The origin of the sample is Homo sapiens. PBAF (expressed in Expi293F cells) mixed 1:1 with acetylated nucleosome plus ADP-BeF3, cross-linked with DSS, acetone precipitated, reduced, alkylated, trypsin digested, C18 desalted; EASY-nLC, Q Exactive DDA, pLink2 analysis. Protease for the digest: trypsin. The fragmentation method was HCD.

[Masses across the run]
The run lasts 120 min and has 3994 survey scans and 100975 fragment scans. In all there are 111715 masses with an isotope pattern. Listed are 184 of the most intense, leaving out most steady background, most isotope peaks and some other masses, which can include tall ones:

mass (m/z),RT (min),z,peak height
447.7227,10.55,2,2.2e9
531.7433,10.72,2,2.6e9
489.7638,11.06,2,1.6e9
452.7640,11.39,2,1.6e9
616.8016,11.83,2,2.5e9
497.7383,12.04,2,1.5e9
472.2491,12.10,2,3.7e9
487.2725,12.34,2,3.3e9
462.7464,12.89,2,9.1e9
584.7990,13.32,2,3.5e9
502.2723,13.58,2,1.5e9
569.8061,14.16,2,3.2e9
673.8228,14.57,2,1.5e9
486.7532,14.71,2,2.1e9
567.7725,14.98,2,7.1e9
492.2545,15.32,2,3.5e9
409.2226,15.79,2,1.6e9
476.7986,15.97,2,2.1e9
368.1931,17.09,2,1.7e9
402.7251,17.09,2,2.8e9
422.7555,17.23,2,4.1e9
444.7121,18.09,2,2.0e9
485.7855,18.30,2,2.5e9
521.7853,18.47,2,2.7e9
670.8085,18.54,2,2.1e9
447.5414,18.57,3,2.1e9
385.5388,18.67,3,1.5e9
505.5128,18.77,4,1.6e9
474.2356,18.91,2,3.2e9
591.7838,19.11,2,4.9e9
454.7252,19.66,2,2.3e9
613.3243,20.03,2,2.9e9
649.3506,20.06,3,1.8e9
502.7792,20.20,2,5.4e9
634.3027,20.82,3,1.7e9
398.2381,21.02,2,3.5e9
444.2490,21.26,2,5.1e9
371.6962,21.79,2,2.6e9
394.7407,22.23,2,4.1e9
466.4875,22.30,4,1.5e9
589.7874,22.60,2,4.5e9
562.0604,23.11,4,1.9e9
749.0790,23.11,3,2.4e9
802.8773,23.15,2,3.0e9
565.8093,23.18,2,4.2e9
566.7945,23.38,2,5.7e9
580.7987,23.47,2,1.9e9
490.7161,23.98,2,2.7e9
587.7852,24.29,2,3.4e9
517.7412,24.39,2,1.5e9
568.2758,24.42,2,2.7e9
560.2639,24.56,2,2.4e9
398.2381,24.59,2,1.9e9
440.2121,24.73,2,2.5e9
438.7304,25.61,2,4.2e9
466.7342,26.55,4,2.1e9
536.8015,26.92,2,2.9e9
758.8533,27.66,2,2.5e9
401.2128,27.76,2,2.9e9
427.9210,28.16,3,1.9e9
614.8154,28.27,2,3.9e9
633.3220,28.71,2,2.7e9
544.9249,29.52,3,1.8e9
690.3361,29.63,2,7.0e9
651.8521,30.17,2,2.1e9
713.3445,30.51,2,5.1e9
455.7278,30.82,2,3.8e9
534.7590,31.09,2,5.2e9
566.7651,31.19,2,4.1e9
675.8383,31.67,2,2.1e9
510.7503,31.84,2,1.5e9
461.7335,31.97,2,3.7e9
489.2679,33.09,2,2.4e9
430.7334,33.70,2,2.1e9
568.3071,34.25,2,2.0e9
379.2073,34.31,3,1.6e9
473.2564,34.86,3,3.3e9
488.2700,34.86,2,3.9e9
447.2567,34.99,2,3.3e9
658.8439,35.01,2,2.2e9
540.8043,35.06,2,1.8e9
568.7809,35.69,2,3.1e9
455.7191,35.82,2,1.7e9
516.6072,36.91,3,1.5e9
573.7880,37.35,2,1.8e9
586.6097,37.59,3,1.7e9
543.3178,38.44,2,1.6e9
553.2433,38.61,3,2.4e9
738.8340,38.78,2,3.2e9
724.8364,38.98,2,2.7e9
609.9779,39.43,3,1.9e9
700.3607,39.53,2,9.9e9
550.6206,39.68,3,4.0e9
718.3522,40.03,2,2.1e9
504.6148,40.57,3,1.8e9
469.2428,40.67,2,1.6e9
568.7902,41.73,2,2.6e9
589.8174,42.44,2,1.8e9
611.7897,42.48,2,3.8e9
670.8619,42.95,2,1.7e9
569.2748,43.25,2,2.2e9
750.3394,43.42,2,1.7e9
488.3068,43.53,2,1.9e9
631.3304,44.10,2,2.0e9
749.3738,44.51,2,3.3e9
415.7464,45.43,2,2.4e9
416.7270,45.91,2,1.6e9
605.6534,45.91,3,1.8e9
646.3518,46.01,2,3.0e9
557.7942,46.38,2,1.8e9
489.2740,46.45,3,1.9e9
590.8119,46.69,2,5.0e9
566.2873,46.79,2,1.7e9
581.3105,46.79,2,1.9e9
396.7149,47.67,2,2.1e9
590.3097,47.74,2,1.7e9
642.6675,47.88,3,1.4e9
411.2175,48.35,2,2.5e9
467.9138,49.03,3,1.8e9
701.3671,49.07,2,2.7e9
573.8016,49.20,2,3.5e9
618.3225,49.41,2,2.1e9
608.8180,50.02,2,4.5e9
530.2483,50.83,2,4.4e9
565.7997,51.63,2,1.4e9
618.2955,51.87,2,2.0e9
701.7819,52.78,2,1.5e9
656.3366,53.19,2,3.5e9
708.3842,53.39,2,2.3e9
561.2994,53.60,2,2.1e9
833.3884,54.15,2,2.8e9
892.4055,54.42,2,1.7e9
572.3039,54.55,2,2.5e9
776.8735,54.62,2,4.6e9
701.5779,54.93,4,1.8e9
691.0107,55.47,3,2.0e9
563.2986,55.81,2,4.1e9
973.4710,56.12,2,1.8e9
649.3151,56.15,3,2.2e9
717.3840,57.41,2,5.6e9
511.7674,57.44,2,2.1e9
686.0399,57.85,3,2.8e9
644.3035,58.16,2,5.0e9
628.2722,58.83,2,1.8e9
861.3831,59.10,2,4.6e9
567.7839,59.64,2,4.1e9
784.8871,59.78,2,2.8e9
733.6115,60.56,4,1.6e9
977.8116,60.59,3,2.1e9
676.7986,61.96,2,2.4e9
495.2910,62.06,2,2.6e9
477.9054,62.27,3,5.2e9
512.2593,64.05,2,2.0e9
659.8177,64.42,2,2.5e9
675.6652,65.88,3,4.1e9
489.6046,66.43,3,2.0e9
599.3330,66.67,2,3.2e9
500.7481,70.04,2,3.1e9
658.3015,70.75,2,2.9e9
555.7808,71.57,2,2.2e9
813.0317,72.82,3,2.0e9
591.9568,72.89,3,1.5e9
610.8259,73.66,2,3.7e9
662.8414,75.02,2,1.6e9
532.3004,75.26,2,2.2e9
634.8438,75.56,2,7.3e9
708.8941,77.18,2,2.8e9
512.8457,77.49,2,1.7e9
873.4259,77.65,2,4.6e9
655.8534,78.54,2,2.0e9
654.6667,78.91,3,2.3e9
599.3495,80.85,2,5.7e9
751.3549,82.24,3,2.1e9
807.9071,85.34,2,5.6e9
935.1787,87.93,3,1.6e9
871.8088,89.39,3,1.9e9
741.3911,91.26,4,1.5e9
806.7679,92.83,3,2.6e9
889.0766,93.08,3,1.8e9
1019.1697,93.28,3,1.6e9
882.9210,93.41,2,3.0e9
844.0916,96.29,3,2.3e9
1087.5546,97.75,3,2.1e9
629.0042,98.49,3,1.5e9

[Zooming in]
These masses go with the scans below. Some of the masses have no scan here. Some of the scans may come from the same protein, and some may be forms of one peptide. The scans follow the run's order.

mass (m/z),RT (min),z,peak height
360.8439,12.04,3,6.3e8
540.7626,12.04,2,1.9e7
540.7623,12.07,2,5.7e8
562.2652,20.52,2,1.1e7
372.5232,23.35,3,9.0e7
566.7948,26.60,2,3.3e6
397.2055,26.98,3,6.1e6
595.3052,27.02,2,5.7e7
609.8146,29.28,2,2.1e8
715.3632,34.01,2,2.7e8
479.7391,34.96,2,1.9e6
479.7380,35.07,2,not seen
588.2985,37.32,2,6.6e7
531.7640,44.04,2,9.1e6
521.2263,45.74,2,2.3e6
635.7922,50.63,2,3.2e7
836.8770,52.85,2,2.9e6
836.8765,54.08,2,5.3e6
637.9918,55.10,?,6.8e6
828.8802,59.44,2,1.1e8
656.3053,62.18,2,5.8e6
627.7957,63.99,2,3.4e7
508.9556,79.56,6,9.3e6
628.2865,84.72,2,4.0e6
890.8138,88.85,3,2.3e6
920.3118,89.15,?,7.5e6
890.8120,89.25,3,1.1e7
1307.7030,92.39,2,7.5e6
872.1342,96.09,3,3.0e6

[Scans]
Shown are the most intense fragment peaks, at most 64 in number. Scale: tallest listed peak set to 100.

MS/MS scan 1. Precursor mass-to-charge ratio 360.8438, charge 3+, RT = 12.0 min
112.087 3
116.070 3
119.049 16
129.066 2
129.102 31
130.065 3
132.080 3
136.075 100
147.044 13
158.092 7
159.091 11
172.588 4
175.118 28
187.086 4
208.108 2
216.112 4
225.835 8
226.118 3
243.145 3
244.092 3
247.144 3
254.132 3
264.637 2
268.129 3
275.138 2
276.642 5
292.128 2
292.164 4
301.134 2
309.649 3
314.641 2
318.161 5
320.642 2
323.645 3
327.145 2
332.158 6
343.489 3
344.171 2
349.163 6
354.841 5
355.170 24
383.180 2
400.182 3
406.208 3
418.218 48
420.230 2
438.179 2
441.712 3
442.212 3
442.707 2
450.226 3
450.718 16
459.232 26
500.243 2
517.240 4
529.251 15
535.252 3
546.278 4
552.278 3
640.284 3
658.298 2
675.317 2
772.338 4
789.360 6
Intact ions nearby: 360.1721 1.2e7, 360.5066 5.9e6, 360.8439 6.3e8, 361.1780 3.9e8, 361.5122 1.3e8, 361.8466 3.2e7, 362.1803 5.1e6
Peak labels:
y1	175.118
y3	418.218
y4	546.278
y5	675.317
y6	789.360
y7^2	459.232
b2	292.164
b3	406.208
b4	535.252
b4^2	268.129
b5^2	332.158
y1-17	158.092
y2-17	344.171
y2-17^2	172.588
y4-17	529.251
y5-17	658.298
y6-17	772.338
y7-18^2	450.226
y7-17^2	450.718
b2-17	275.138
b4-18	517.240
b5-17^2	323.645
prec-18^3	354.841
prec-17^3	355.170
internal KN	243.145
internal NE	244.092
internal KNEQ	500.243
immonium R-17	112.087
immonium Y	136.075
immonium W	159.091
Suggested sequence: YKNEQGWR
Probability: 99%

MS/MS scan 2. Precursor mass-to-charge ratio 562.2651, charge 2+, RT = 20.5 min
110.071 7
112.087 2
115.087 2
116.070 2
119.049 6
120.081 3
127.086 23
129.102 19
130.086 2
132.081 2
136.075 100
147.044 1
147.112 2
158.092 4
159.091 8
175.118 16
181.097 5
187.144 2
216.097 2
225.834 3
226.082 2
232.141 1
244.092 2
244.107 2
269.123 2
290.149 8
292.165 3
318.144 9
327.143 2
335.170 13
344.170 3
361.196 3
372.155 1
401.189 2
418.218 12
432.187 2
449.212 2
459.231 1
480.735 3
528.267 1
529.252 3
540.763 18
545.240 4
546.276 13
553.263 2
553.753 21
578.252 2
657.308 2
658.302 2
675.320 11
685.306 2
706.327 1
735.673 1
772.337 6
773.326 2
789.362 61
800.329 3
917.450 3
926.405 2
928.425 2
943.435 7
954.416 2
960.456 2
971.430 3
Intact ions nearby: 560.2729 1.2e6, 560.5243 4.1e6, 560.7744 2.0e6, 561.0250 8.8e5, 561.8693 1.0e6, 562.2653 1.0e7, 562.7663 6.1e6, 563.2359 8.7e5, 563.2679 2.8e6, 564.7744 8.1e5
Against scan 1, this peptide measures about 43.01 Da heavier. The peaks in common include that scan's y1, y3, y4, y5 and y6. Moved by the same mass, divided by the ion's charge: that scan's b2 to 335.170, b3 to 449.212, b4 to 578.252, y7^2 to 480.735.
Peak labels:
y1	175.118
y2	361.196
y3	418.218
y4	546.276
y5	675.320
y6	789.362
y7	960.456
y7^2	480.735
b2	335.170
b3	449.212
b4	578.252
y1-17	158.092
y2-17	344.170
y3-17	401.189
y4-18	528.267
y4-17	529.252
y5-18	657.308
y6-17	772.337
y7-17	943.435
b2-17	318.144
b3-17	432.187
prec-18^2	553.263
prec-17^2	553.753
internal NE-28	216.097
internal NE-18	226.082
internal NE	244.092
internal GW	244.107
immonium R-17	112.087
immonium Y	136.075
immonium W	159.091
Suggested sequence: YK(carb)NEQGWR
Probability: 75%
Also possible: (carb)-YKNEQGWR (prob. 10%)

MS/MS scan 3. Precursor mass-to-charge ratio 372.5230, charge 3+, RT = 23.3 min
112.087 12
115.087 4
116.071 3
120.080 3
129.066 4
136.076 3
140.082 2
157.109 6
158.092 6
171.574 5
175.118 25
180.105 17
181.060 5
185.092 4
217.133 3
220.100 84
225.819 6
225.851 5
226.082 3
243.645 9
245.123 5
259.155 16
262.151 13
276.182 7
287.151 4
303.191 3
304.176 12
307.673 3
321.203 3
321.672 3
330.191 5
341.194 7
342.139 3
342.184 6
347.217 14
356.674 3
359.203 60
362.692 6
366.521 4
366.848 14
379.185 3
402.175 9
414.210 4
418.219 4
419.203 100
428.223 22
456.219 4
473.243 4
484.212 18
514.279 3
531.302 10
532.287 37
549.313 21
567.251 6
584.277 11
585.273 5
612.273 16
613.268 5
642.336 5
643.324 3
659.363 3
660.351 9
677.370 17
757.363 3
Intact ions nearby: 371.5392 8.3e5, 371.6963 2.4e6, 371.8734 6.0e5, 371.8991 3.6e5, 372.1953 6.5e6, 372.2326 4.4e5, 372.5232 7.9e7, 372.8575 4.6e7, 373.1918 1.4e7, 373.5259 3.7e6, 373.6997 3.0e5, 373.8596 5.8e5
Peak labels:
y1	175.118
y2	262.151
y3	359.203
y3^2	180.105
y4	456.219
y5	584.277
b2	304.176
b3	419.203
b4	532.287
b5	660.351
b6	757.363
b6^2	379.185
y1-18	157.109
y1-17	158.092
y2-17	245.123
y3-18	341.194
y4-17^2	220.100
y5-17	567.251
b2-17	287.151
b3-17	402.175
b4-18	514.279
b5-18	642.336
b5-17	643.324
b5-18^2	321.672
a2	276.182
prec-18^3	366.521
prec-17^3	366.848
internal PS	185.092
internal QN(-nh3)	226.082
immonium R-17	112.087
immonium F	120.080
Suggested sequence: RFDLQN(-nh3)PSR
Probability: 50%
Also possible: RFDLQ(-nh3)NPSR (prob. 25%)

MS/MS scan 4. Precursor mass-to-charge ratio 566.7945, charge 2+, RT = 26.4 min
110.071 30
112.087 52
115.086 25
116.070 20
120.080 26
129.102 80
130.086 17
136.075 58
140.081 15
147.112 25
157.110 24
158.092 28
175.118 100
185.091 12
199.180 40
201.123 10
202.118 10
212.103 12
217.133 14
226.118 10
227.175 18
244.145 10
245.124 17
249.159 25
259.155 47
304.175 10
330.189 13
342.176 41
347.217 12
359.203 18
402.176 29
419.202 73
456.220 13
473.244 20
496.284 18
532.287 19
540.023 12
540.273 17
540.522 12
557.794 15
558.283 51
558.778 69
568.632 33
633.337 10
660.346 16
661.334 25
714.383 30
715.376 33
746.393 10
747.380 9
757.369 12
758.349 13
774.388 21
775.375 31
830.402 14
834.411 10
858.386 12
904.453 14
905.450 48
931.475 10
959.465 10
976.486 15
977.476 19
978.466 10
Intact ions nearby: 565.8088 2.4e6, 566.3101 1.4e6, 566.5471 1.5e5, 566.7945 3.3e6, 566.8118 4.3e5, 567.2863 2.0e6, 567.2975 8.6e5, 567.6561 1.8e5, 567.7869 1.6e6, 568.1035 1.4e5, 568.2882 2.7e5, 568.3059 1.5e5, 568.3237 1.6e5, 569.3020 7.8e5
Peak labels:
y1	175.118
y3	359.203
y4	473.244
y6	714.383
y8	976.486
b2	304.175
b3	419.202
b4	532.287
b5	660.346
b6	774.388
y1-18	157.110
y1-17	158.092
y2-17	245.124
y3-17	342.176
y4-17	456.220
y8-17	959.465
b3-17	402.176
b6-17	757.369
a6	746.393
prec-18^2	557.794
prec-17^2	558.283
immonium R-17	112.087
immonium F	120.080
Suggested sequence: RFDLQNPSR
Probability: 99%

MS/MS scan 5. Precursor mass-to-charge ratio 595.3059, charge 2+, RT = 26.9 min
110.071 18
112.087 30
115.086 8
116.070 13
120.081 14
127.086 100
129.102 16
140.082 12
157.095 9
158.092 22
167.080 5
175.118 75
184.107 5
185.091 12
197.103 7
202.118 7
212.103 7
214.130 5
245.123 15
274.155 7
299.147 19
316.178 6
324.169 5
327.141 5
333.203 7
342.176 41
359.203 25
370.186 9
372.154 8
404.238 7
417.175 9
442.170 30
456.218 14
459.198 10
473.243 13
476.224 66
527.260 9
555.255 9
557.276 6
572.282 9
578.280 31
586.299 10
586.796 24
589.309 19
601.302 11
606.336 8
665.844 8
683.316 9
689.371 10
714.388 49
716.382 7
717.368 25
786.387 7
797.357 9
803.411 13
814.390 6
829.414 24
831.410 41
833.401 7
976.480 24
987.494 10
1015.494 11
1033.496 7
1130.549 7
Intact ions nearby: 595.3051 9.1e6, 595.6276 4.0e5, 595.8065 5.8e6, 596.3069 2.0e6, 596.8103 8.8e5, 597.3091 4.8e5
Compared with scan 4, the neutral mass is about 57.02 Da heavier. The peaks in common include scan 4's y1, y3, y4, y6 and y8. Moved by the same mass: scan 4's b3 to 476.224, b4 to 589.309, b5 to 717.368, b6 to 831.410.
Peak labels:
y1	175.118
y3	359.203
y4	473.243
y5	601.302
y6	714.388
y7	829.414
y8	976.480
b1	214.130
b3	476.224
b4	589.309
b5	717.368
b6	831.410
b8	1015.494
y1-17	158.092
y2-17	245.123
y3-17	342.176
y4-17	456.218
b3-17	459.198
b4-17	572.282
b6-17	814.390
a2	333.203
a5	689.371
a6	803.411
a8	987.494
prec-18^2	586.299
prec-17^2	586.796
internal PS-28	157.095
internal PS-18	167.080
internal NP-28	184.107
internal PS	185.091
internal NP	212.103
immonium R-17	112.087
immonium F	120.081
Suggested sequence: (cam)-RFDLQNPSR
Probability: 90%

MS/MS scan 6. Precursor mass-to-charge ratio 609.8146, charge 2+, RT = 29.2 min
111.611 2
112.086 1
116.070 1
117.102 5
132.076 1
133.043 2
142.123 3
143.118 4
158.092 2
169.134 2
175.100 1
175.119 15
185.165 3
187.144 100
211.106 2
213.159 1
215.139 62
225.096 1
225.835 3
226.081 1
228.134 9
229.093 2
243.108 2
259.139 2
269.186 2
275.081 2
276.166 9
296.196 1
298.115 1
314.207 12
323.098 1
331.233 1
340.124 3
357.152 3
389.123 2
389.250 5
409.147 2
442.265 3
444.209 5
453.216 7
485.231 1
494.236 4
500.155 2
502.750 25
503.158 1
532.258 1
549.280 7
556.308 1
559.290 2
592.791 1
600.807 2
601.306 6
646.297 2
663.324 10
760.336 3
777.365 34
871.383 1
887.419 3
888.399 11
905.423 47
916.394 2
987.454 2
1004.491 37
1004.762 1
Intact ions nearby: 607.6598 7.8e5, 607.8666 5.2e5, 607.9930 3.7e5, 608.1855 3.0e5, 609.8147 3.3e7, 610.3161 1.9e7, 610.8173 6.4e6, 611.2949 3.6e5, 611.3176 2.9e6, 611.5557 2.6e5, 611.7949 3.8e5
Peak labels:
y1	175.119
y2	276.166
y3	389.250
y4	549.280
y5	663.324
y6	777.365
y7	905.423
y7^2	453.216
y8	1004.491
y8^2	502.750
y9^2	559.290
b2	215.139
b3	314.207
b4	442.265
b5	556.308
y1-17	158.092
y2-17	259.139
y4-17	532.258
y5-17	646.297
y6-17	760.336
y7-18	887.419
y7-17	888.399
y7-18^2	444.209
y8-17^2	494.236
b3-18	296.196
a2	187.144
prec-18^2	600.807
prec-17^2	601.306
internal LV-28	185.165
internal LV	213.159
internal VQ	228.134
internal NN	229.093
internal QN	243.108
internal NC(cam)	275.081
internal QNN	357.152
internal NNC(cam)	389.123
immonium R-17	112.086
immonium C(cam)	133.043
Suggested sequence: TLVQNNC(cam)LTR
Probability: 99%

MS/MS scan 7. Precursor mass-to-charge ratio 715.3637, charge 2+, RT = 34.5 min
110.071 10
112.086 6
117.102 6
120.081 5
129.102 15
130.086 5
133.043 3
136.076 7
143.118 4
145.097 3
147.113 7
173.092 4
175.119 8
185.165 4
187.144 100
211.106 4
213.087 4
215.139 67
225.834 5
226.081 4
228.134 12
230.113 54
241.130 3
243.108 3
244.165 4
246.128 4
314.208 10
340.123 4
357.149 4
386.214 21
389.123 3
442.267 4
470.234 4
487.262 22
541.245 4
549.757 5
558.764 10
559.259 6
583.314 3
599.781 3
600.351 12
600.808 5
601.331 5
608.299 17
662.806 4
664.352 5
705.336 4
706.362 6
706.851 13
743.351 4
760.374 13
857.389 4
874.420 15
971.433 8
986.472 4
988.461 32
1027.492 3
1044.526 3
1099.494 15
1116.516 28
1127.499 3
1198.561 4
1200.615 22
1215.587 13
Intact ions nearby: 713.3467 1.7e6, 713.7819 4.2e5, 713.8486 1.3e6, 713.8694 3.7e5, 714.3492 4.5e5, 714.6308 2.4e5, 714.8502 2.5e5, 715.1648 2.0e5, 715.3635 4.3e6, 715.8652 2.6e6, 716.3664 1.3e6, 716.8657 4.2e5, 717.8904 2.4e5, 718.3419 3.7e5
Relative to scan 6, this peptide measures about 211.10 Da heavier. The peaks in common include that scan's b2, b3 and b4. Shifted by that mass: scan 6's y1 to 386.214 (y3 here), y2 to 487.262 (y4 here), y3 to 600.351 (y5 here), y4 to 760.374 (y6 here), y5 to 874.420 (y7 here).
Peak labels:
y2	230.113
y3	386.214
y4	487.262
y5	600.351
y6	760.374
y7	874.420
y8	988.461
y9	1116.516
y9^2	558.764
y10	1215.587
y10^2	608.299
b2	215.139
b3	314.208
b4	442.267
b10	1200.615
b10^2	600.808
y2-17	213.087
y4-17	470.234
y5-17	583.314
y6-17	743.351
y7-17	857.389
y8-17	971.433
y9-17	1099.494
y9-18^2	549.757
y10-17	1198.561
y10-17^2	599.781
b9-17	1027.492
a2	187.144
prec-18^2	706.362
prec-17^2	706.851
internal VQ	228.134
internal QN	243.108
internal QNN	357.149
internal NNC(cam)	389.123
immonium R-17	112.086
immonium C(cam)	133.043
Suggested sequence: TLVQNNC(cam)LTRPN
Probability: 99%

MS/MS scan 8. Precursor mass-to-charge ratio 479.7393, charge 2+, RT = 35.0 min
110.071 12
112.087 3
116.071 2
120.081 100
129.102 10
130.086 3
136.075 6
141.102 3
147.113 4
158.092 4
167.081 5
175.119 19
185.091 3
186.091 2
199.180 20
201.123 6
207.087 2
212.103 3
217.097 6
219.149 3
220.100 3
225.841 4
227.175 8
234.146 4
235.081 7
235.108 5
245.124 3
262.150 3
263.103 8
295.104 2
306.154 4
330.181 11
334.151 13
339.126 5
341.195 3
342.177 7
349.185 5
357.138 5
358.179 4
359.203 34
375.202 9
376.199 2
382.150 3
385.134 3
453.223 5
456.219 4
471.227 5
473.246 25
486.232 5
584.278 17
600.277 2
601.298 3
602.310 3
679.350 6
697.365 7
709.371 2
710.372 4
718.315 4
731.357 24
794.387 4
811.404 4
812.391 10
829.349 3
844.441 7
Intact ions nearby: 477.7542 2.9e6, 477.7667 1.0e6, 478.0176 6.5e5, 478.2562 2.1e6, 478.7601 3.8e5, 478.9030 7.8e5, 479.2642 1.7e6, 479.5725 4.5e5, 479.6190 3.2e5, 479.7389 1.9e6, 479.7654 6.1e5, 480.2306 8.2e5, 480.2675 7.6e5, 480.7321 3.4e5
Peak labels:
y1	175.119
y2	262.150
y3	359.203
y4	473.246
y5	601.298
y7	811.404
b3	358.179
b4	486.232
b5	600.277
y1-17	158.092
y2-17	245.124
y3-18	341.195
y3-17	342.177
y4-17	456.219
y5-17	584.278
y6-17	697.365
y6-17^2	349.185
a2	217.097
a3	330.181
prec-17^2	471.227
internal PS-18	167.081
internal PS	185.091
internal NP	212.103
immonium R-17	112.087
immonium F	120.081
Suggested sequence: FD(-h2o)LQNPSR
Probability: 45%

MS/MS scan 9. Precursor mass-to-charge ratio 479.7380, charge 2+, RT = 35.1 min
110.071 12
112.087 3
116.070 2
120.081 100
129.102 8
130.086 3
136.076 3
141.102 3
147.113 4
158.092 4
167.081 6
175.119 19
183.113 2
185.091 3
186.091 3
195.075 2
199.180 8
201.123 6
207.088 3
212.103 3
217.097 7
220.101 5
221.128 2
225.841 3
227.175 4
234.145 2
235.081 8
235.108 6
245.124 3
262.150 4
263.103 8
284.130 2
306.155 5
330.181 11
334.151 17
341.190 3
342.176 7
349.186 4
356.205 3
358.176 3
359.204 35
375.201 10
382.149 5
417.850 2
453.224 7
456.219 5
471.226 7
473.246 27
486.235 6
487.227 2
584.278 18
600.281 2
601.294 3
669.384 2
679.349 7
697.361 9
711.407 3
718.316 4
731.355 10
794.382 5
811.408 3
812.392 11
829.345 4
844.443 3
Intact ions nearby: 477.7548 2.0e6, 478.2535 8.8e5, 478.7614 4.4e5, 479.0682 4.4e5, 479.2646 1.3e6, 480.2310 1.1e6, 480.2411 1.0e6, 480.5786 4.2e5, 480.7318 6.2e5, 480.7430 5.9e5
Against scan 4, this peptide measures about 174.11 Da lighter. Shared peaks include scan 4's y1, y3 and y4. Moved by the same mass: scan 4's b4 to 358.176 (b3 here), b5 to 486.235 (b4 here), b6 to 600.281 (b5 here).
Peak labels:
y1	175.119
y2	262.150
y3	359.204
y4	473.246
y7	811.408
b3	358.176
b4	486.235
b5	600.281
y1-17	158.092
y2-17	245.124
y3-18	341.190
y3-17	342.176
y4-17	456.219
y5-17	584.278
y6-17	697.361
y6-17^2	349.186
y7-17	794.382
a2	217.097
a3	330.181
prec-17^2	471.226
internal PS-18	167.081
internal PS	185.091
internal NP	212.103
immonium R-17	112.087
immonium F	120.081
Suggested sequence: FD(-h2o)LQNPSR
Probability: 60%

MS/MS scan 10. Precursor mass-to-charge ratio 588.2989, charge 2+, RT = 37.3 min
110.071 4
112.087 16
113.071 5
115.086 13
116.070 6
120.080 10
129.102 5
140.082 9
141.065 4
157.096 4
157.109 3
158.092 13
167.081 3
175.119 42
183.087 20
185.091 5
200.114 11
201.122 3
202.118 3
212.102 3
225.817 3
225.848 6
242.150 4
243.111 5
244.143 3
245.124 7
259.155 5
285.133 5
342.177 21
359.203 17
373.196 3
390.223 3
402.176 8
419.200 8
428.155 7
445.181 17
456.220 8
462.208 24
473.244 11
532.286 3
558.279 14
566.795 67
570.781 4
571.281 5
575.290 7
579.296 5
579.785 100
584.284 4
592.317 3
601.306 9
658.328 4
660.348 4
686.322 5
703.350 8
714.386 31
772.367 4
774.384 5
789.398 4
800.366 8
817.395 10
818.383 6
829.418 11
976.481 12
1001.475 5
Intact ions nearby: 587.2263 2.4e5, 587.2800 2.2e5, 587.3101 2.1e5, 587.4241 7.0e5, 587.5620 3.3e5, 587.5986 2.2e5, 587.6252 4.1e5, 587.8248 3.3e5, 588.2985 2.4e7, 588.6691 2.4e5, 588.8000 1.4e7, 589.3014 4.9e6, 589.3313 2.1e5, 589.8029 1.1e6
Relative to scan 5, this peptide measures about 14.01 Da lighter. The peaks in common include that scan's y1, y3, y4, y5, y6, y7 and y8. Shifted by that mass: scan 5's b1 to 200.114, b3 to 462.208, b4 to 575.290, b5 to 703.350, b6 to 817.395.
Peak labels:
y1	175.119
y3	359.203
y4	473.244
y5	601.306
y6	714.386
y7	829.418
y8	976.481
b1	200.114
b3	462.208
b4	575.290
b5	703.350
b6	817.395
b8	1001.475
y1-18	157.109
y1-17	158.092
y2-18	244.143
y2-17	245.124
y3-17	342.177
y4-17	456.220
b3-17	445.181
b5-17	686.322
b6-17	800.366
a6	789.398
prec-18^2	579.296
prec-17^2	579.785
internal PS-28	157.096
internal PS-18	167.081
internal PS	185.091
internal NP	212.102
internal LQ	242.150
immonium R-17	112.087
immonium F	120.080
Suggested sequence: (carb)-RFDLQNPSR
Probability: 85%

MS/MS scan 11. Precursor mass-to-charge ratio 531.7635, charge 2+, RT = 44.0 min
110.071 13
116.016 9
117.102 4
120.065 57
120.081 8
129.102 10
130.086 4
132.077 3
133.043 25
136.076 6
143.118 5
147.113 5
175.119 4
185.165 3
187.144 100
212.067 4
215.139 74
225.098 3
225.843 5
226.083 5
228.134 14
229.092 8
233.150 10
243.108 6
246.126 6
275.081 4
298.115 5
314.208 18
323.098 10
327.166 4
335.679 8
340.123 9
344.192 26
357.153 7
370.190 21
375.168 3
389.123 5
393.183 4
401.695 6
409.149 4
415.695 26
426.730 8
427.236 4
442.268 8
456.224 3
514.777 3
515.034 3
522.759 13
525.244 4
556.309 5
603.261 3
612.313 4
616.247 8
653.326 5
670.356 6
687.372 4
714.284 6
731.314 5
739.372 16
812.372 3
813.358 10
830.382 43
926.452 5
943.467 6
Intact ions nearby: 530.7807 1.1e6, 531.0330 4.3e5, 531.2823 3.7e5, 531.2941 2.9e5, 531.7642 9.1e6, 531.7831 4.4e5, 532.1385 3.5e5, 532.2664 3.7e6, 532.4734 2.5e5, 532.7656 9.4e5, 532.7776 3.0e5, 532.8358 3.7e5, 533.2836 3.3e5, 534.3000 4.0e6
Relative to scan 6, the neutral mass is about 156.10 Da lighter. Shared peaks include scan 6's b2, b3, b4 and b5. Shifted by that mass: that scan's y2 to 120.065 (y1 here), y3 to 233.150 (y2 here), y4 to 393.183 (y3 here).
Peak labels:
y1	120.065
y2	233.150
y3	393.183
b2	215.139
b3	314.208
b4	442.268
b5	556.309
b6	670.356
b7	830.382
b8	943.467
y3-18	375.168
y5-18	603.261
y6-18	731.314
b6-17	653.326
b7-18	812.372
b7-17	813.358
b8-17	926.452
a2	187.144
prec-18^2	522.759
internal VQ	228.134
internal NN	229.092
internal QN	243.108
internal NC(cam)	275.081
internal QNN	357.153
internal NNC(cam)	389.123
internal VQNN	456.224
immonium C(cam)	133.043
Suggested sequence: TLVQNNC(cam)LT
Probability: 99%

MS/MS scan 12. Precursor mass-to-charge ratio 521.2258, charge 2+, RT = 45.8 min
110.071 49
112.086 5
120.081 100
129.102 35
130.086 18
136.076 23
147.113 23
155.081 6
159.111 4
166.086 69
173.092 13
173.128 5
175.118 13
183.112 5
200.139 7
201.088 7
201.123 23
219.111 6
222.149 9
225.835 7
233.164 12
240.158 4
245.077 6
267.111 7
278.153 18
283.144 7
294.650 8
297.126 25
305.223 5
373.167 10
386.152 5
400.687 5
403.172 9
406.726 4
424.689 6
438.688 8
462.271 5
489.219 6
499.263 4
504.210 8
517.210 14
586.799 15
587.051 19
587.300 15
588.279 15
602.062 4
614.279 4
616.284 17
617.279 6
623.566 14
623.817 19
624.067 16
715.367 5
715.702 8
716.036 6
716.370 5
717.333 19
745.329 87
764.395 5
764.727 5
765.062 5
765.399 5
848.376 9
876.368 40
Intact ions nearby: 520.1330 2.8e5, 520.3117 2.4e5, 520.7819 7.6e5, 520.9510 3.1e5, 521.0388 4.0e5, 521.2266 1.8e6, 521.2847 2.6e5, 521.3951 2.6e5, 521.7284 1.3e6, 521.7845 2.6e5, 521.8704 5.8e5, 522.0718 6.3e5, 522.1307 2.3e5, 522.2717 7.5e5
Peak labels:
y1	166.086
y2	297.126
b3	403.172
b5	616.284
b6	745.329
b6^2	373.167
b7	876.368
b7^2	438.688
b3-17	386.152
a6	717.333
a7	848.376
internal RNVE	499.263
immonium R-17	112.086
immonium F	120.081
Suggested sequence: MDRNVEMF
Probability: 95%

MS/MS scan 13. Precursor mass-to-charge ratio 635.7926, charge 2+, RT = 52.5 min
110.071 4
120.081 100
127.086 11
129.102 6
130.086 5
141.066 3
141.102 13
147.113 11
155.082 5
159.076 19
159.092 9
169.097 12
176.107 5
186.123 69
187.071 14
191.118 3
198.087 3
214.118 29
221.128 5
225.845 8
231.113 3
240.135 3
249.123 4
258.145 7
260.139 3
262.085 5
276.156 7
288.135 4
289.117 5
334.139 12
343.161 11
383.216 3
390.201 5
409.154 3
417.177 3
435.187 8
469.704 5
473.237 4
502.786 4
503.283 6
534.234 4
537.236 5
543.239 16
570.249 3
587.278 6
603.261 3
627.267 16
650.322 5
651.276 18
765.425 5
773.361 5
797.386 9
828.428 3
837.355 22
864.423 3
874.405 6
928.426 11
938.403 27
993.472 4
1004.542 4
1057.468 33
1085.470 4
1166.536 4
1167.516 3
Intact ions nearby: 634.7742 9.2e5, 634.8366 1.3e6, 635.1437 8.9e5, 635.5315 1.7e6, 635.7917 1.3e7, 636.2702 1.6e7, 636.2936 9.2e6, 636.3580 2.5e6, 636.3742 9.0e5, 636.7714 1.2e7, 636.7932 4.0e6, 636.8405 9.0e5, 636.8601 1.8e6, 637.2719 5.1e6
Peak labels:
y1	147.113
y2	276.156
y4	503.283
y5	650.322
y6	797.386
y7	928.426
y8	1057.468
b2	214.118
b3	343.161
y1-18	129.102
y1-17	130.086
y2-18	258.145
y7-64	864.423
y8-64	993.472
b5-18	603.261
a2	186.123
internal M(ox)N	262.085
internal FM(ox)N	409.154
immonium F	120.081
Suggested sequence: NVEMFM(ox)NIEK
Probability: 99%
Further peaks fit a co-eluting peptide: DAFTWNM(ox)NEK [z=2] - b2 187.071, b3 334.139, y3 390.201, b4 435.187, y4 537.236, y5 651.276, y6 837.355, y7 938.403, y8 1085.470

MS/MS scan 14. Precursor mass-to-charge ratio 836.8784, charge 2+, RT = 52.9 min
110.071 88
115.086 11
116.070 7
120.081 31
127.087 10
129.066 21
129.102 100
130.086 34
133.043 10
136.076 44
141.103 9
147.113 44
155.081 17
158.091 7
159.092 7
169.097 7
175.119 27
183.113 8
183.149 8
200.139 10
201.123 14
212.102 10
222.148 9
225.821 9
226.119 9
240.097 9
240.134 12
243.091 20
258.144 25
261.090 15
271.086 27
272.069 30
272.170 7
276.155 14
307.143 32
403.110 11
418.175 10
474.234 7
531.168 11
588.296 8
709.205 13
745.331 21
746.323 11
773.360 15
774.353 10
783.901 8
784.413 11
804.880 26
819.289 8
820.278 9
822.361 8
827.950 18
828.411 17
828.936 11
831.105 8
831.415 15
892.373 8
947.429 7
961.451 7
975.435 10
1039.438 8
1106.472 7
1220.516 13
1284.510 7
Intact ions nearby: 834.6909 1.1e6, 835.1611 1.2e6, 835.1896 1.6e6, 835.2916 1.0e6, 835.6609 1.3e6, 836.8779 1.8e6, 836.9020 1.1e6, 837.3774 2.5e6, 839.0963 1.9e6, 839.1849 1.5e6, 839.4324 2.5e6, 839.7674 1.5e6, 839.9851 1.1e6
Compared with scan 13, the neutral mass is about 402.17 Da heavier. The peaks in common include scan 13's y1 and y2. Moved by the same mass: that scan's b3 to 745.331 (b6 here).
Peak labels:
y1	147.113
y2	276.155
b6	745.331
b7	892.373
b8	1039.438
b10	1284.510
y1-18	129.102
y1-17	130.086
y2-18	258.144
b8-64	975.435
b9-64	1106.472
b10-64	1220.516
prec-64^2	804.880
immonium F	120.081
Suggested sequence: MDRNVEM(ox)FMNIEK
Probability: 95%

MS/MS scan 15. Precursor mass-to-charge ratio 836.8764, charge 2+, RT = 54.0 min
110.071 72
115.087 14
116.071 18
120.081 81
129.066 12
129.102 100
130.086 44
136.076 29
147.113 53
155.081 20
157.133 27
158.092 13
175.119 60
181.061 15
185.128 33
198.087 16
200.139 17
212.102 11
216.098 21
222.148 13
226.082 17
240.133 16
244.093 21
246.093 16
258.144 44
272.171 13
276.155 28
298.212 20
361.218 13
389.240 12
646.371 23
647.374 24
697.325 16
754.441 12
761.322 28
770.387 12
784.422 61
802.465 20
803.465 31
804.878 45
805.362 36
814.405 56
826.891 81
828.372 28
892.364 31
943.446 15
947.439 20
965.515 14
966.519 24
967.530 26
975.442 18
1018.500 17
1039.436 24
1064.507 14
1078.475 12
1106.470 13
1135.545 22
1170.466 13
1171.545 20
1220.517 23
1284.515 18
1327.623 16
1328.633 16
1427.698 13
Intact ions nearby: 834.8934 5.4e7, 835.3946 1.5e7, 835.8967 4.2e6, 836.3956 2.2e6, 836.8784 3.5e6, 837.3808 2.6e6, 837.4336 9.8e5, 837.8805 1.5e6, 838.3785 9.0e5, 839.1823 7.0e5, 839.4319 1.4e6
The same precursor as scan 14. A modification may sit on another residue here, which would move the fragments between the two sites. Shared peaks include scan 14's b7, b8, b10, y1 and y2.
Peak labels:
y1	147.113
y2	276.155
y3	389.240
b6	761.322
b7	892.364
b8	1039.436
b9	1170.466
b10	1284.515
y1-18	129.102
y1-17	130.086
y2-18	258.144
b6-64	697.325
b9-64	1106.470
b10-64	1220.517
prec-64^2	804.878
immonium F	120.081
Suggested sequence: M(ox)DRNVEMFMNIEK
Probability: 95%

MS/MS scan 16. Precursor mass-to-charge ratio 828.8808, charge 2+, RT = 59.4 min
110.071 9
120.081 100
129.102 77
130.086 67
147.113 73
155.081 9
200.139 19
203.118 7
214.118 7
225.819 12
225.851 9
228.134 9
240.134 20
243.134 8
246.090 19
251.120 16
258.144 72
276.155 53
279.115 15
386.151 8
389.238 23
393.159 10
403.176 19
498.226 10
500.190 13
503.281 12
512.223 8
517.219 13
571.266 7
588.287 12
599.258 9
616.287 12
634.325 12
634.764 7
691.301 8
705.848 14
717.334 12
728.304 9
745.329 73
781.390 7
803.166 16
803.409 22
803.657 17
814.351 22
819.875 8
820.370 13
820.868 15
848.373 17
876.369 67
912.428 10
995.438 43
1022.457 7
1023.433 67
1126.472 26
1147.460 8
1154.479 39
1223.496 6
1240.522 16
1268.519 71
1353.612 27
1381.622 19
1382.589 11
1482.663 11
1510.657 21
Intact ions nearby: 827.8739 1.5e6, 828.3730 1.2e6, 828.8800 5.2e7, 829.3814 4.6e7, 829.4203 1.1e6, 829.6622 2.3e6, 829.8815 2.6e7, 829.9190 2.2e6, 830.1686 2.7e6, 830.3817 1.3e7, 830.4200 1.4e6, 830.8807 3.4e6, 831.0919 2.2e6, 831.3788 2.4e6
Against scan 15, this peptide measures about 15.99 Da lighter. Shared peaks include that scan's y1, y2 and y3. Moved by the same mass: that scan's b6 to 745.329, b7 to 876.369, b8 to 1023.433, b9 to 1154.479, b10 to 1268.519.
Peak labels:
y1	147.113
y2	276.155
y3	389.238
y4	503.281
y5	634.325
y6	781.390
y7	912.428
y11^2	705.848
b3	403.176
b4	517.219
b5	616.287
b6	745.329
b7	876.369
b8	1023.433
b8^2	512.223
b9	1154.479
b10	1268.519
b10^2	634.764
b11^2	691.301
b12	1510.657
y1-18	129.102
y1-17	130.086
y2-18	258.144
b3-17	386.151
b4-17	500.190
b5-17	599.258
b6-17	728.304
a5	588.287
a6	717.334
a7	848.373
a8	995.438
a10	1240.522
prec-18^2	819.875
prec-17^2	820.370
internal NI-28	200.139
internal NV	214.118
internal NI	228.134
internal IE	243.134
internal MN	246.090
internal MF-28	251.120
internal MF	279.115
internal FMN	393.159
immonium F	120.081
prec-17^2+i	820.868
Suggested sequence: MDRNVEMFMNIEK
Probability: 99%

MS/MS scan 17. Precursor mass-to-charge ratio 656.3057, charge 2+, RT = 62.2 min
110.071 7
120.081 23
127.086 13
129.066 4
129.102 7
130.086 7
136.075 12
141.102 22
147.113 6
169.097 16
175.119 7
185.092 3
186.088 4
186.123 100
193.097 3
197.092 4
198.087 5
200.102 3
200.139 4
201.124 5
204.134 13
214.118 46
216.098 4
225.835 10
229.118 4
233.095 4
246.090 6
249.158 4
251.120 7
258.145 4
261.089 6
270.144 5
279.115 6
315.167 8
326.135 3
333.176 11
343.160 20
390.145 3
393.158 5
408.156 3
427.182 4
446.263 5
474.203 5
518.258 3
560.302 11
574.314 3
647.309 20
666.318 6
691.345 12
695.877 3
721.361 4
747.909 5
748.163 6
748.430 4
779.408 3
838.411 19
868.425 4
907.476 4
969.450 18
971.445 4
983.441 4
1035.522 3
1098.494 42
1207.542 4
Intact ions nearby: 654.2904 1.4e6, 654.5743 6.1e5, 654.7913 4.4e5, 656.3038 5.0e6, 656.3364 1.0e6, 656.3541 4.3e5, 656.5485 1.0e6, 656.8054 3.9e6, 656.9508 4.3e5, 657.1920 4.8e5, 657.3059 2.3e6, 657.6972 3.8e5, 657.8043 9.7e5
Against scan 13, this peptide measures about 41.03 Da heavier. The peaks in common include that scan's b2, b3 and y1. Moved by the same mass: that scan's y5 to 691.345, y6 to 838.411, y7 to 969.450, y8 to 1098.494.
Peak labels:
y1	147.113
y2	333.176
y3	446.263
y4	560.302
y5	691.345
y6	838.411
y7	969.450
y8	1098.494
b2	214.118
b3	343.160
b4	474.203
y1-18	129.102
y1-17	130.086
b2-17	197.092
b3-17	326.135
a2	186.123
a3	315.167
internal VE-28	201.124
internal VE	229.118
internal EM-28	233.095
internal MN	246.090
internal MF-28	251.120
internal EM	261.089
internal MF	279.115
internal EMF-18	390.145
internal FMN	393.158
internal EMF	408.156
immonium F	120.081
Suggested sequence: NVEMFMNIE(cam)K
Probability: 70%
Also possible: NVEMFMNIEK(cam) (prob. 5%)

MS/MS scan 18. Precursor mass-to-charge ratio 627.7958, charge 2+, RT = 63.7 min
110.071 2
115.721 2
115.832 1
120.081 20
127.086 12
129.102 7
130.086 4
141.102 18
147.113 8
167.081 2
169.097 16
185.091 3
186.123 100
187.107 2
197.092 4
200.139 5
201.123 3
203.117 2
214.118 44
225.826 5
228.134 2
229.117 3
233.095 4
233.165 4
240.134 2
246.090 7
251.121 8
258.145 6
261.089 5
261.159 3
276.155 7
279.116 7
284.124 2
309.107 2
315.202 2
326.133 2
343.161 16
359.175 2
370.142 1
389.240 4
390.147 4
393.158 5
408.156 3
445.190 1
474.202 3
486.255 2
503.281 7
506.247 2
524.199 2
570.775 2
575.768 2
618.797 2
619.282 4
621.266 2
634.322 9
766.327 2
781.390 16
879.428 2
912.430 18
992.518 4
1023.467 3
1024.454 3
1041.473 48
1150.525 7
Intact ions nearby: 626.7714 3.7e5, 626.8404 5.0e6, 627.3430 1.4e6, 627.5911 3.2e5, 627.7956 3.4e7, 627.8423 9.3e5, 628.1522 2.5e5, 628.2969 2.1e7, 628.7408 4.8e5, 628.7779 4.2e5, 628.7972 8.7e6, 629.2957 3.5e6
Relative to scan 13, the neutral mass is about 15.99 Da lighter. Recurring here: that scan's b2, b3, y1, y2 and y4. Shifted by that mass: that scan's y5 to 634.322, y6 to 781.390, y7 to 912.430, y8 to 1041.473.
Peak labels:
y1	147.113
y2	276.155
y3	389.240
y4	503.281
y5	634.322
y6	781.390
y7	912.430
y8	1041.473
y9^2	570.775
b2	214.118
b3	343.161
b4	474.202
b5	621.266
y1-18	129.102
y1-17	130.086
y2-18	258.145
y4-17	486.255
y8-18	1023.467
y8-17	1024.454
b2-17	197.092
b3-17	326.133
a2	186.123
prec-18^2	618.797
prec-17^2	619.282
internal NI-28	200.139
internal VE-28	201.123
internal NI	228.134
internal VE	229.117
internal EM-28	233.095
internal MN	246.090
internal MF-28	251.121
internal EM	261.089
internal MF	279.116
internal MNI	359.175
internal EMF-18	390.147
internal FMN	393.158
internal EMF	408.156
internal MFMN	524.199
immonium F	120.081
Suggested sequence: NVEMFMNIEK
Probability: 99%

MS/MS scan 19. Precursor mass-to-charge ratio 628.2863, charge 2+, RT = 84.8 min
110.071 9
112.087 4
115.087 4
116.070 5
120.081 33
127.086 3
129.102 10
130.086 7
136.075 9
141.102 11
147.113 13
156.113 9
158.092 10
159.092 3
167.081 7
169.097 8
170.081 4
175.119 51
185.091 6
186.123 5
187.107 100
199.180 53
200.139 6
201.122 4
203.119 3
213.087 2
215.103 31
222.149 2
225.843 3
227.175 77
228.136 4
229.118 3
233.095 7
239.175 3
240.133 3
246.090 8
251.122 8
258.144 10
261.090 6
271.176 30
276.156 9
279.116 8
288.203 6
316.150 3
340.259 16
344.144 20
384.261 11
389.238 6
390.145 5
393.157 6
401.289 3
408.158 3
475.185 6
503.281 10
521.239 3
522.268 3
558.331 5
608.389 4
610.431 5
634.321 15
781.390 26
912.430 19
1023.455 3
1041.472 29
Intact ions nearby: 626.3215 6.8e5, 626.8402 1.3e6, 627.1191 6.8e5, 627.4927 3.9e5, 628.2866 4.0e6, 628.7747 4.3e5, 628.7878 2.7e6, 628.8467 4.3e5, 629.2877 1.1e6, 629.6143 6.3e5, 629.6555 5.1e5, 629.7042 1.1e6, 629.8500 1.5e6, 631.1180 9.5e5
Against scan 18, this peptide measures about 0.98 Da heavier. Recurring here: scan 18's y1, y2, y3, y4, y5, y6, y7 and y8. Shifted by that mass: that scan's b2 to 215.103, b3 to 344.144, b4 to 475.185.
Peak labels:
y1	147.113
y2	276.156
y3	389.238
y4	503.281
y5	634.321
y6	781.390
y7	912.430
y8	1041.472
y8^2	521.239
b2	215.103
b3	344.144
b4	475.185
y1-18	129.102
y1-17	130.086
y2-18	258.144
y8-18	1023.455
a2	187.107
a3	316.150
internal NI-28	200.139
internal VE-28	201.122
internal NI	228.136
internal VE	229.118
internal EM-28	233.095
internal MN	246.090
internal MF-28	251.122
internal EM	261.090
internal MF	279.116
internal EMF-18	390.145
internal FMN	393.157
internal EMF	408.158
immonium F	120.081
Suggested sequence: N(deam)VEMFMNIEK
Probability: 99%

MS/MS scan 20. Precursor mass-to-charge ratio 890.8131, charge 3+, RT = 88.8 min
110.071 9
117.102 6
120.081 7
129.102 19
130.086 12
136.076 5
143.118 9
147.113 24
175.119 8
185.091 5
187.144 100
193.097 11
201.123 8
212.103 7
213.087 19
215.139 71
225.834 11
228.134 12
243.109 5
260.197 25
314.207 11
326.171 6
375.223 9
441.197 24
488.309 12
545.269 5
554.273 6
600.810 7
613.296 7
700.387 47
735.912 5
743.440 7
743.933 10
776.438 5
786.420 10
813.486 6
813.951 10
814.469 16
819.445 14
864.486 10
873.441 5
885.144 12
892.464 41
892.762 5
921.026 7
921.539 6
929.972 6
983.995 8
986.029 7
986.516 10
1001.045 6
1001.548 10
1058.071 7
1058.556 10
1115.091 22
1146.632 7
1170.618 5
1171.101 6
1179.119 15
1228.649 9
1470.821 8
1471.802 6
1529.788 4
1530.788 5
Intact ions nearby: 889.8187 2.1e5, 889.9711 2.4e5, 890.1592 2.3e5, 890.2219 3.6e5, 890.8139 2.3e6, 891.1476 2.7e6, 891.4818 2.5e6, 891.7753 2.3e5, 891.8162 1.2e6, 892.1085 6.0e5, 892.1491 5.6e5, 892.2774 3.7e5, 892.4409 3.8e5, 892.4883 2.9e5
Peak labels: no assignments
Suggested sequence: none found

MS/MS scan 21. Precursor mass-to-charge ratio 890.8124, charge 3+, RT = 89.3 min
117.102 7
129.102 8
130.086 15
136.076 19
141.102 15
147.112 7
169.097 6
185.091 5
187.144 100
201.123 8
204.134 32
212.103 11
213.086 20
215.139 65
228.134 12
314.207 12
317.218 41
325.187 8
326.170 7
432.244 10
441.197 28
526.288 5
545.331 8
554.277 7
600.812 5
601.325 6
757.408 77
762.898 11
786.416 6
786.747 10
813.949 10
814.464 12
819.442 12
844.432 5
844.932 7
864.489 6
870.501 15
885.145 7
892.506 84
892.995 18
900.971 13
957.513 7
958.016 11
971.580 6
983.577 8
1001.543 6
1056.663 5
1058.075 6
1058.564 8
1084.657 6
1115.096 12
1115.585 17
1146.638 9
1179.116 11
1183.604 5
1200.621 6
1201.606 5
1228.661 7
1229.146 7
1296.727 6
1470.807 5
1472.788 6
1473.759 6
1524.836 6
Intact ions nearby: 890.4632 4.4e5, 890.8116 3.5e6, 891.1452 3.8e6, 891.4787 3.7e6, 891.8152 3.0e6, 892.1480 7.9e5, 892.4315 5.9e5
Peak labels:
y1	204.134
y2	317.218
y3	432.244
y4	545.331
y6	757.408
y7	870.501
y8	983.577
y9	1146.638
y12	1470.807
y14^2	864.489
y17^2	1058.075
y18^2	1115.096
y19^2	1179.116
y19^3	786.416
y20^2	1228.661
y20^3	819.442
b2	215.139
b3	314.207
b10	1200.621
b10^2	600.812
b13^2	762.898
b14^2	844.432
b15^2	900.971
b16^2	957.513
b10-17	1183.604
a2	187.144
prec-17^3	885.145
internal PD-28	185.091
internal PN	212.103
internal PD	213.086
internal VQ	228.134
internal PNI	325.187
internal IPD	326.170
internal PDID	441.197
internal PDIDL	554.277
immonium Y	136.076
y19^3+i	786.747
b14^2+i	844.932
b16^2+i	958.016
Suggested sequence: TLVQNNC(cam)LTRPNIYLIPDIDLK(cam)
Probability: 45%
Also possible: TLVQNNC(cam)LTRPNIYLIPDID(cam)LK (prob. 10%)

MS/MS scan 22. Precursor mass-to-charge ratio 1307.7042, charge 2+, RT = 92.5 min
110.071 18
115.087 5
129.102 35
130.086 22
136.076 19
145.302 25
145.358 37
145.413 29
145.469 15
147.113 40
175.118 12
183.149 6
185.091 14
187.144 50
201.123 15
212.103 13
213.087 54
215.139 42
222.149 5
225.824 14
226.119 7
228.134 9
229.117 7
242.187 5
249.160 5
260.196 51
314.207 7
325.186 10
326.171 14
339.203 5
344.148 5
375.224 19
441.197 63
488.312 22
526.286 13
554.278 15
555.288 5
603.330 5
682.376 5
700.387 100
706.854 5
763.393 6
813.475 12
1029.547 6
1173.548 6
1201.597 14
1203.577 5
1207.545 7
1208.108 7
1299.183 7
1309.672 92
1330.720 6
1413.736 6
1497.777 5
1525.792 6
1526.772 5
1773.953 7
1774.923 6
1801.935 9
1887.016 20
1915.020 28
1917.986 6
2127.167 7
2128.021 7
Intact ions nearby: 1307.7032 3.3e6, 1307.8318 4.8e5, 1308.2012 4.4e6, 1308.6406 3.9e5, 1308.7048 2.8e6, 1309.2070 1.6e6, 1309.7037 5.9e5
Peak labels:
y1	147.113
y2	260.196
y3	375.224
y4	488.312
y5	603.330
y6	700.387
y7	813.475
y17^2	1029.547
b2	215.139
b3	314.207
b10	1201.597
b12^2	706.854
b13	1525.792
b13^2	763.393
b15	1801.935
b16	1915.020
y1-18	129.102
y1-17	130.086
y2-18	242.187
y6-18	682.376
a2	187.144
a13	1497.777
a16	1887.016
prec-17^2	1299.183
internal PD-28	185.091
internal DI-28	201.123
internal PN	212.103
internal PD	213.087
internal VQ	228.134
internal DI	229.117
internal PNI	325.186
internal IPD	326.171
internal PDID	441.197
internal PDIDL	554.278
immonium Y	136.076
Suggested sequence: TLVQN(deam)NC(cam)LTRPNIYLIPDIDLK
Probability: 70%
Also possible: TLVQ(deam)NNC(cam)LTRPNIYLIPDIDLK (prob. 10%); TLVQNN(deam)C(cam)LTRPNIYLIPDIDLK (prob. 5%)

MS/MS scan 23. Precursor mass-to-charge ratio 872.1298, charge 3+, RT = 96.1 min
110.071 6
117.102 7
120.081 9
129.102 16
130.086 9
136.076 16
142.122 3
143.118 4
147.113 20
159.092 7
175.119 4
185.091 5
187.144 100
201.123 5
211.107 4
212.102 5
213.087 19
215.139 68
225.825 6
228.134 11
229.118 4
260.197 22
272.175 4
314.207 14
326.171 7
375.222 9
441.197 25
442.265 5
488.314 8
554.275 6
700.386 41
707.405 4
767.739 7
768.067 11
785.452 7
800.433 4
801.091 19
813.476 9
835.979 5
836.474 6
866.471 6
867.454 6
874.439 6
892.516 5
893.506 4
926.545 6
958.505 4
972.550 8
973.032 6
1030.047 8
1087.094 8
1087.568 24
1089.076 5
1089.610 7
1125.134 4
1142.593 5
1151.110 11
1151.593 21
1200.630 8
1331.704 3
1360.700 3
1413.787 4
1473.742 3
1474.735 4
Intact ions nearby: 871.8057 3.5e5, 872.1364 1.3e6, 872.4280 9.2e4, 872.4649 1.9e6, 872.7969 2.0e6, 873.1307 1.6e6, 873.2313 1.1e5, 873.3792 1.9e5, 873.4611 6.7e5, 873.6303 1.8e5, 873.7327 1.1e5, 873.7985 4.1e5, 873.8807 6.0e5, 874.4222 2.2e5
Relative to scan 7, the neutral mass is about 1184.65 Da heavier. Recurring here: scan 7's b2, b3 and b4. Moved by the same mass, divided by the ion's charge: scan 7's y9^2 to 1151.110 (y19^2 here), y10^2 to 1200.630 (y20^2 here).
Peak labels:
y1	147.113
y2	260.197
y3	375.222
y4	488.314
y6	700.386
y7	813.476
y8	926.545
y9	1089.610
y12	1413.787
y12^2	707.405
y13^2	785.452
y14^2	835.979
y15^2	892.516
y17^2	1030.047
y19^2	1151.110
y20^2	1200.630
b2	215.139
b3	314.207
b4	442.265
y1-18	129.102
y1-17	130.086
y19-17^2	1142.593
a2	187.144
prec-17^3	866.471
internal PD-28	185.091
internal DI-28	201.123
internal PN	212.102
internal PD	213.087
internal VQ	228.134
internal DI	229.118
internal IPD	326.171
internal PDID	441.197
immonium Y	136.076
y14^2+i	836.474
Suggested sequence: TLVQNN(deam)C(cam)LTRPNIYLIPDIDLK
Probability: 95%

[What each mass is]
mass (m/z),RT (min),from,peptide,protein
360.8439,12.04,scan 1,YKNEQGWR,SMARCC1
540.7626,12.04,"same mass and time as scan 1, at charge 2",YKNEQGWR,SMARCC1
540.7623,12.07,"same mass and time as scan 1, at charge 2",YKNEQGWR,SMARCC1
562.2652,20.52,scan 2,YK(carb)NEQGWR (site uncertain),SMARCC1
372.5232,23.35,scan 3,RFDLQN(-nh3)PSR (uncertain),"SMARCC1, if the peptide is right"
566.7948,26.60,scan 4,RFDLQNPSR,SMARCC1
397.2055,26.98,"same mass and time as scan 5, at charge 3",(cam)-RFDLQNPSR,SMARCC1
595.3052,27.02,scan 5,(cam)-RFDLQNPSR,SMARCC1
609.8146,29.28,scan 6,TLVQNNC(cam)LTR,SMARCC1
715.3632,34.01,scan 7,TLVQNNC(cam)LTRPN,SMARCC1
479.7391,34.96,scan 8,FD(-h2o)LQNPSR (only a guess),"SMARCC1, if the peptide is right"
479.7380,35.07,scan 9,FD(-h2o)LQNPSR (uncertain),"SMARCC1, if the peptide is right"
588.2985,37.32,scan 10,(carb)-RFDLQNPSR,SMARCC1
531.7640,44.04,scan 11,TLVQNNC(cam)LT,SMARCC1
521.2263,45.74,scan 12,MDRNVEMF,SMARCC1 (or a close relative)
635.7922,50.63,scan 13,NVEMFM(ox)NIEK,SMARCC1
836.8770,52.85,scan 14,MDRNVEM(ox)FMNIEK,SMARCC1
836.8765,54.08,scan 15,M(ox)DRNVEMFMNIEK,SMARCC1
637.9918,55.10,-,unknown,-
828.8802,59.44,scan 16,MDRNVEMFMNIEK,SMARCC1
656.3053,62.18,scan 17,NVEMFMNIE(cam)K (uncertain),"SMARCC1, if the peptide is right"
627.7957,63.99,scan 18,NVEMFMNIEK,SMARCC1
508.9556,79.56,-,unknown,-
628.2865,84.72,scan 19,N(deam)VEMFMNIEK,SMARCC1
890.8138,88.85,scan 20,unknown,-
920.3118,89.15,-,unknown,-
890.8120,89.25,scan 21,TLVQNNC(cam)LTRPNIYLIPDIDLK(cam) (only a guess),"SMARCC1, if the peptide is right"
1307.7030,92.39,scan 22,TLVQN(deam)NC(cam)LTRPNIYLIPDIDLK (site uncertain),SMARCC1
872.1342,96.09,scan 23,TLVQNN(deam)C(cam)LTRPNIYLIPDIDLK,SMARCC1

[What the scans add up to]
- Scans 1, 2, 4, 5, 6, 7, 10, 11, 12, 13, 14, 15, 16, 18, 19, 22 and 23: 9 peptides of SWI/SNF complex subunit SMARCC1 (SMARCC1, Q92922). These scans cover residues 128-179 of its 1105 residues. 1 of the peptides could also come from a close relative. Scans 3, 8, 9, 17 and 21 may belong here too.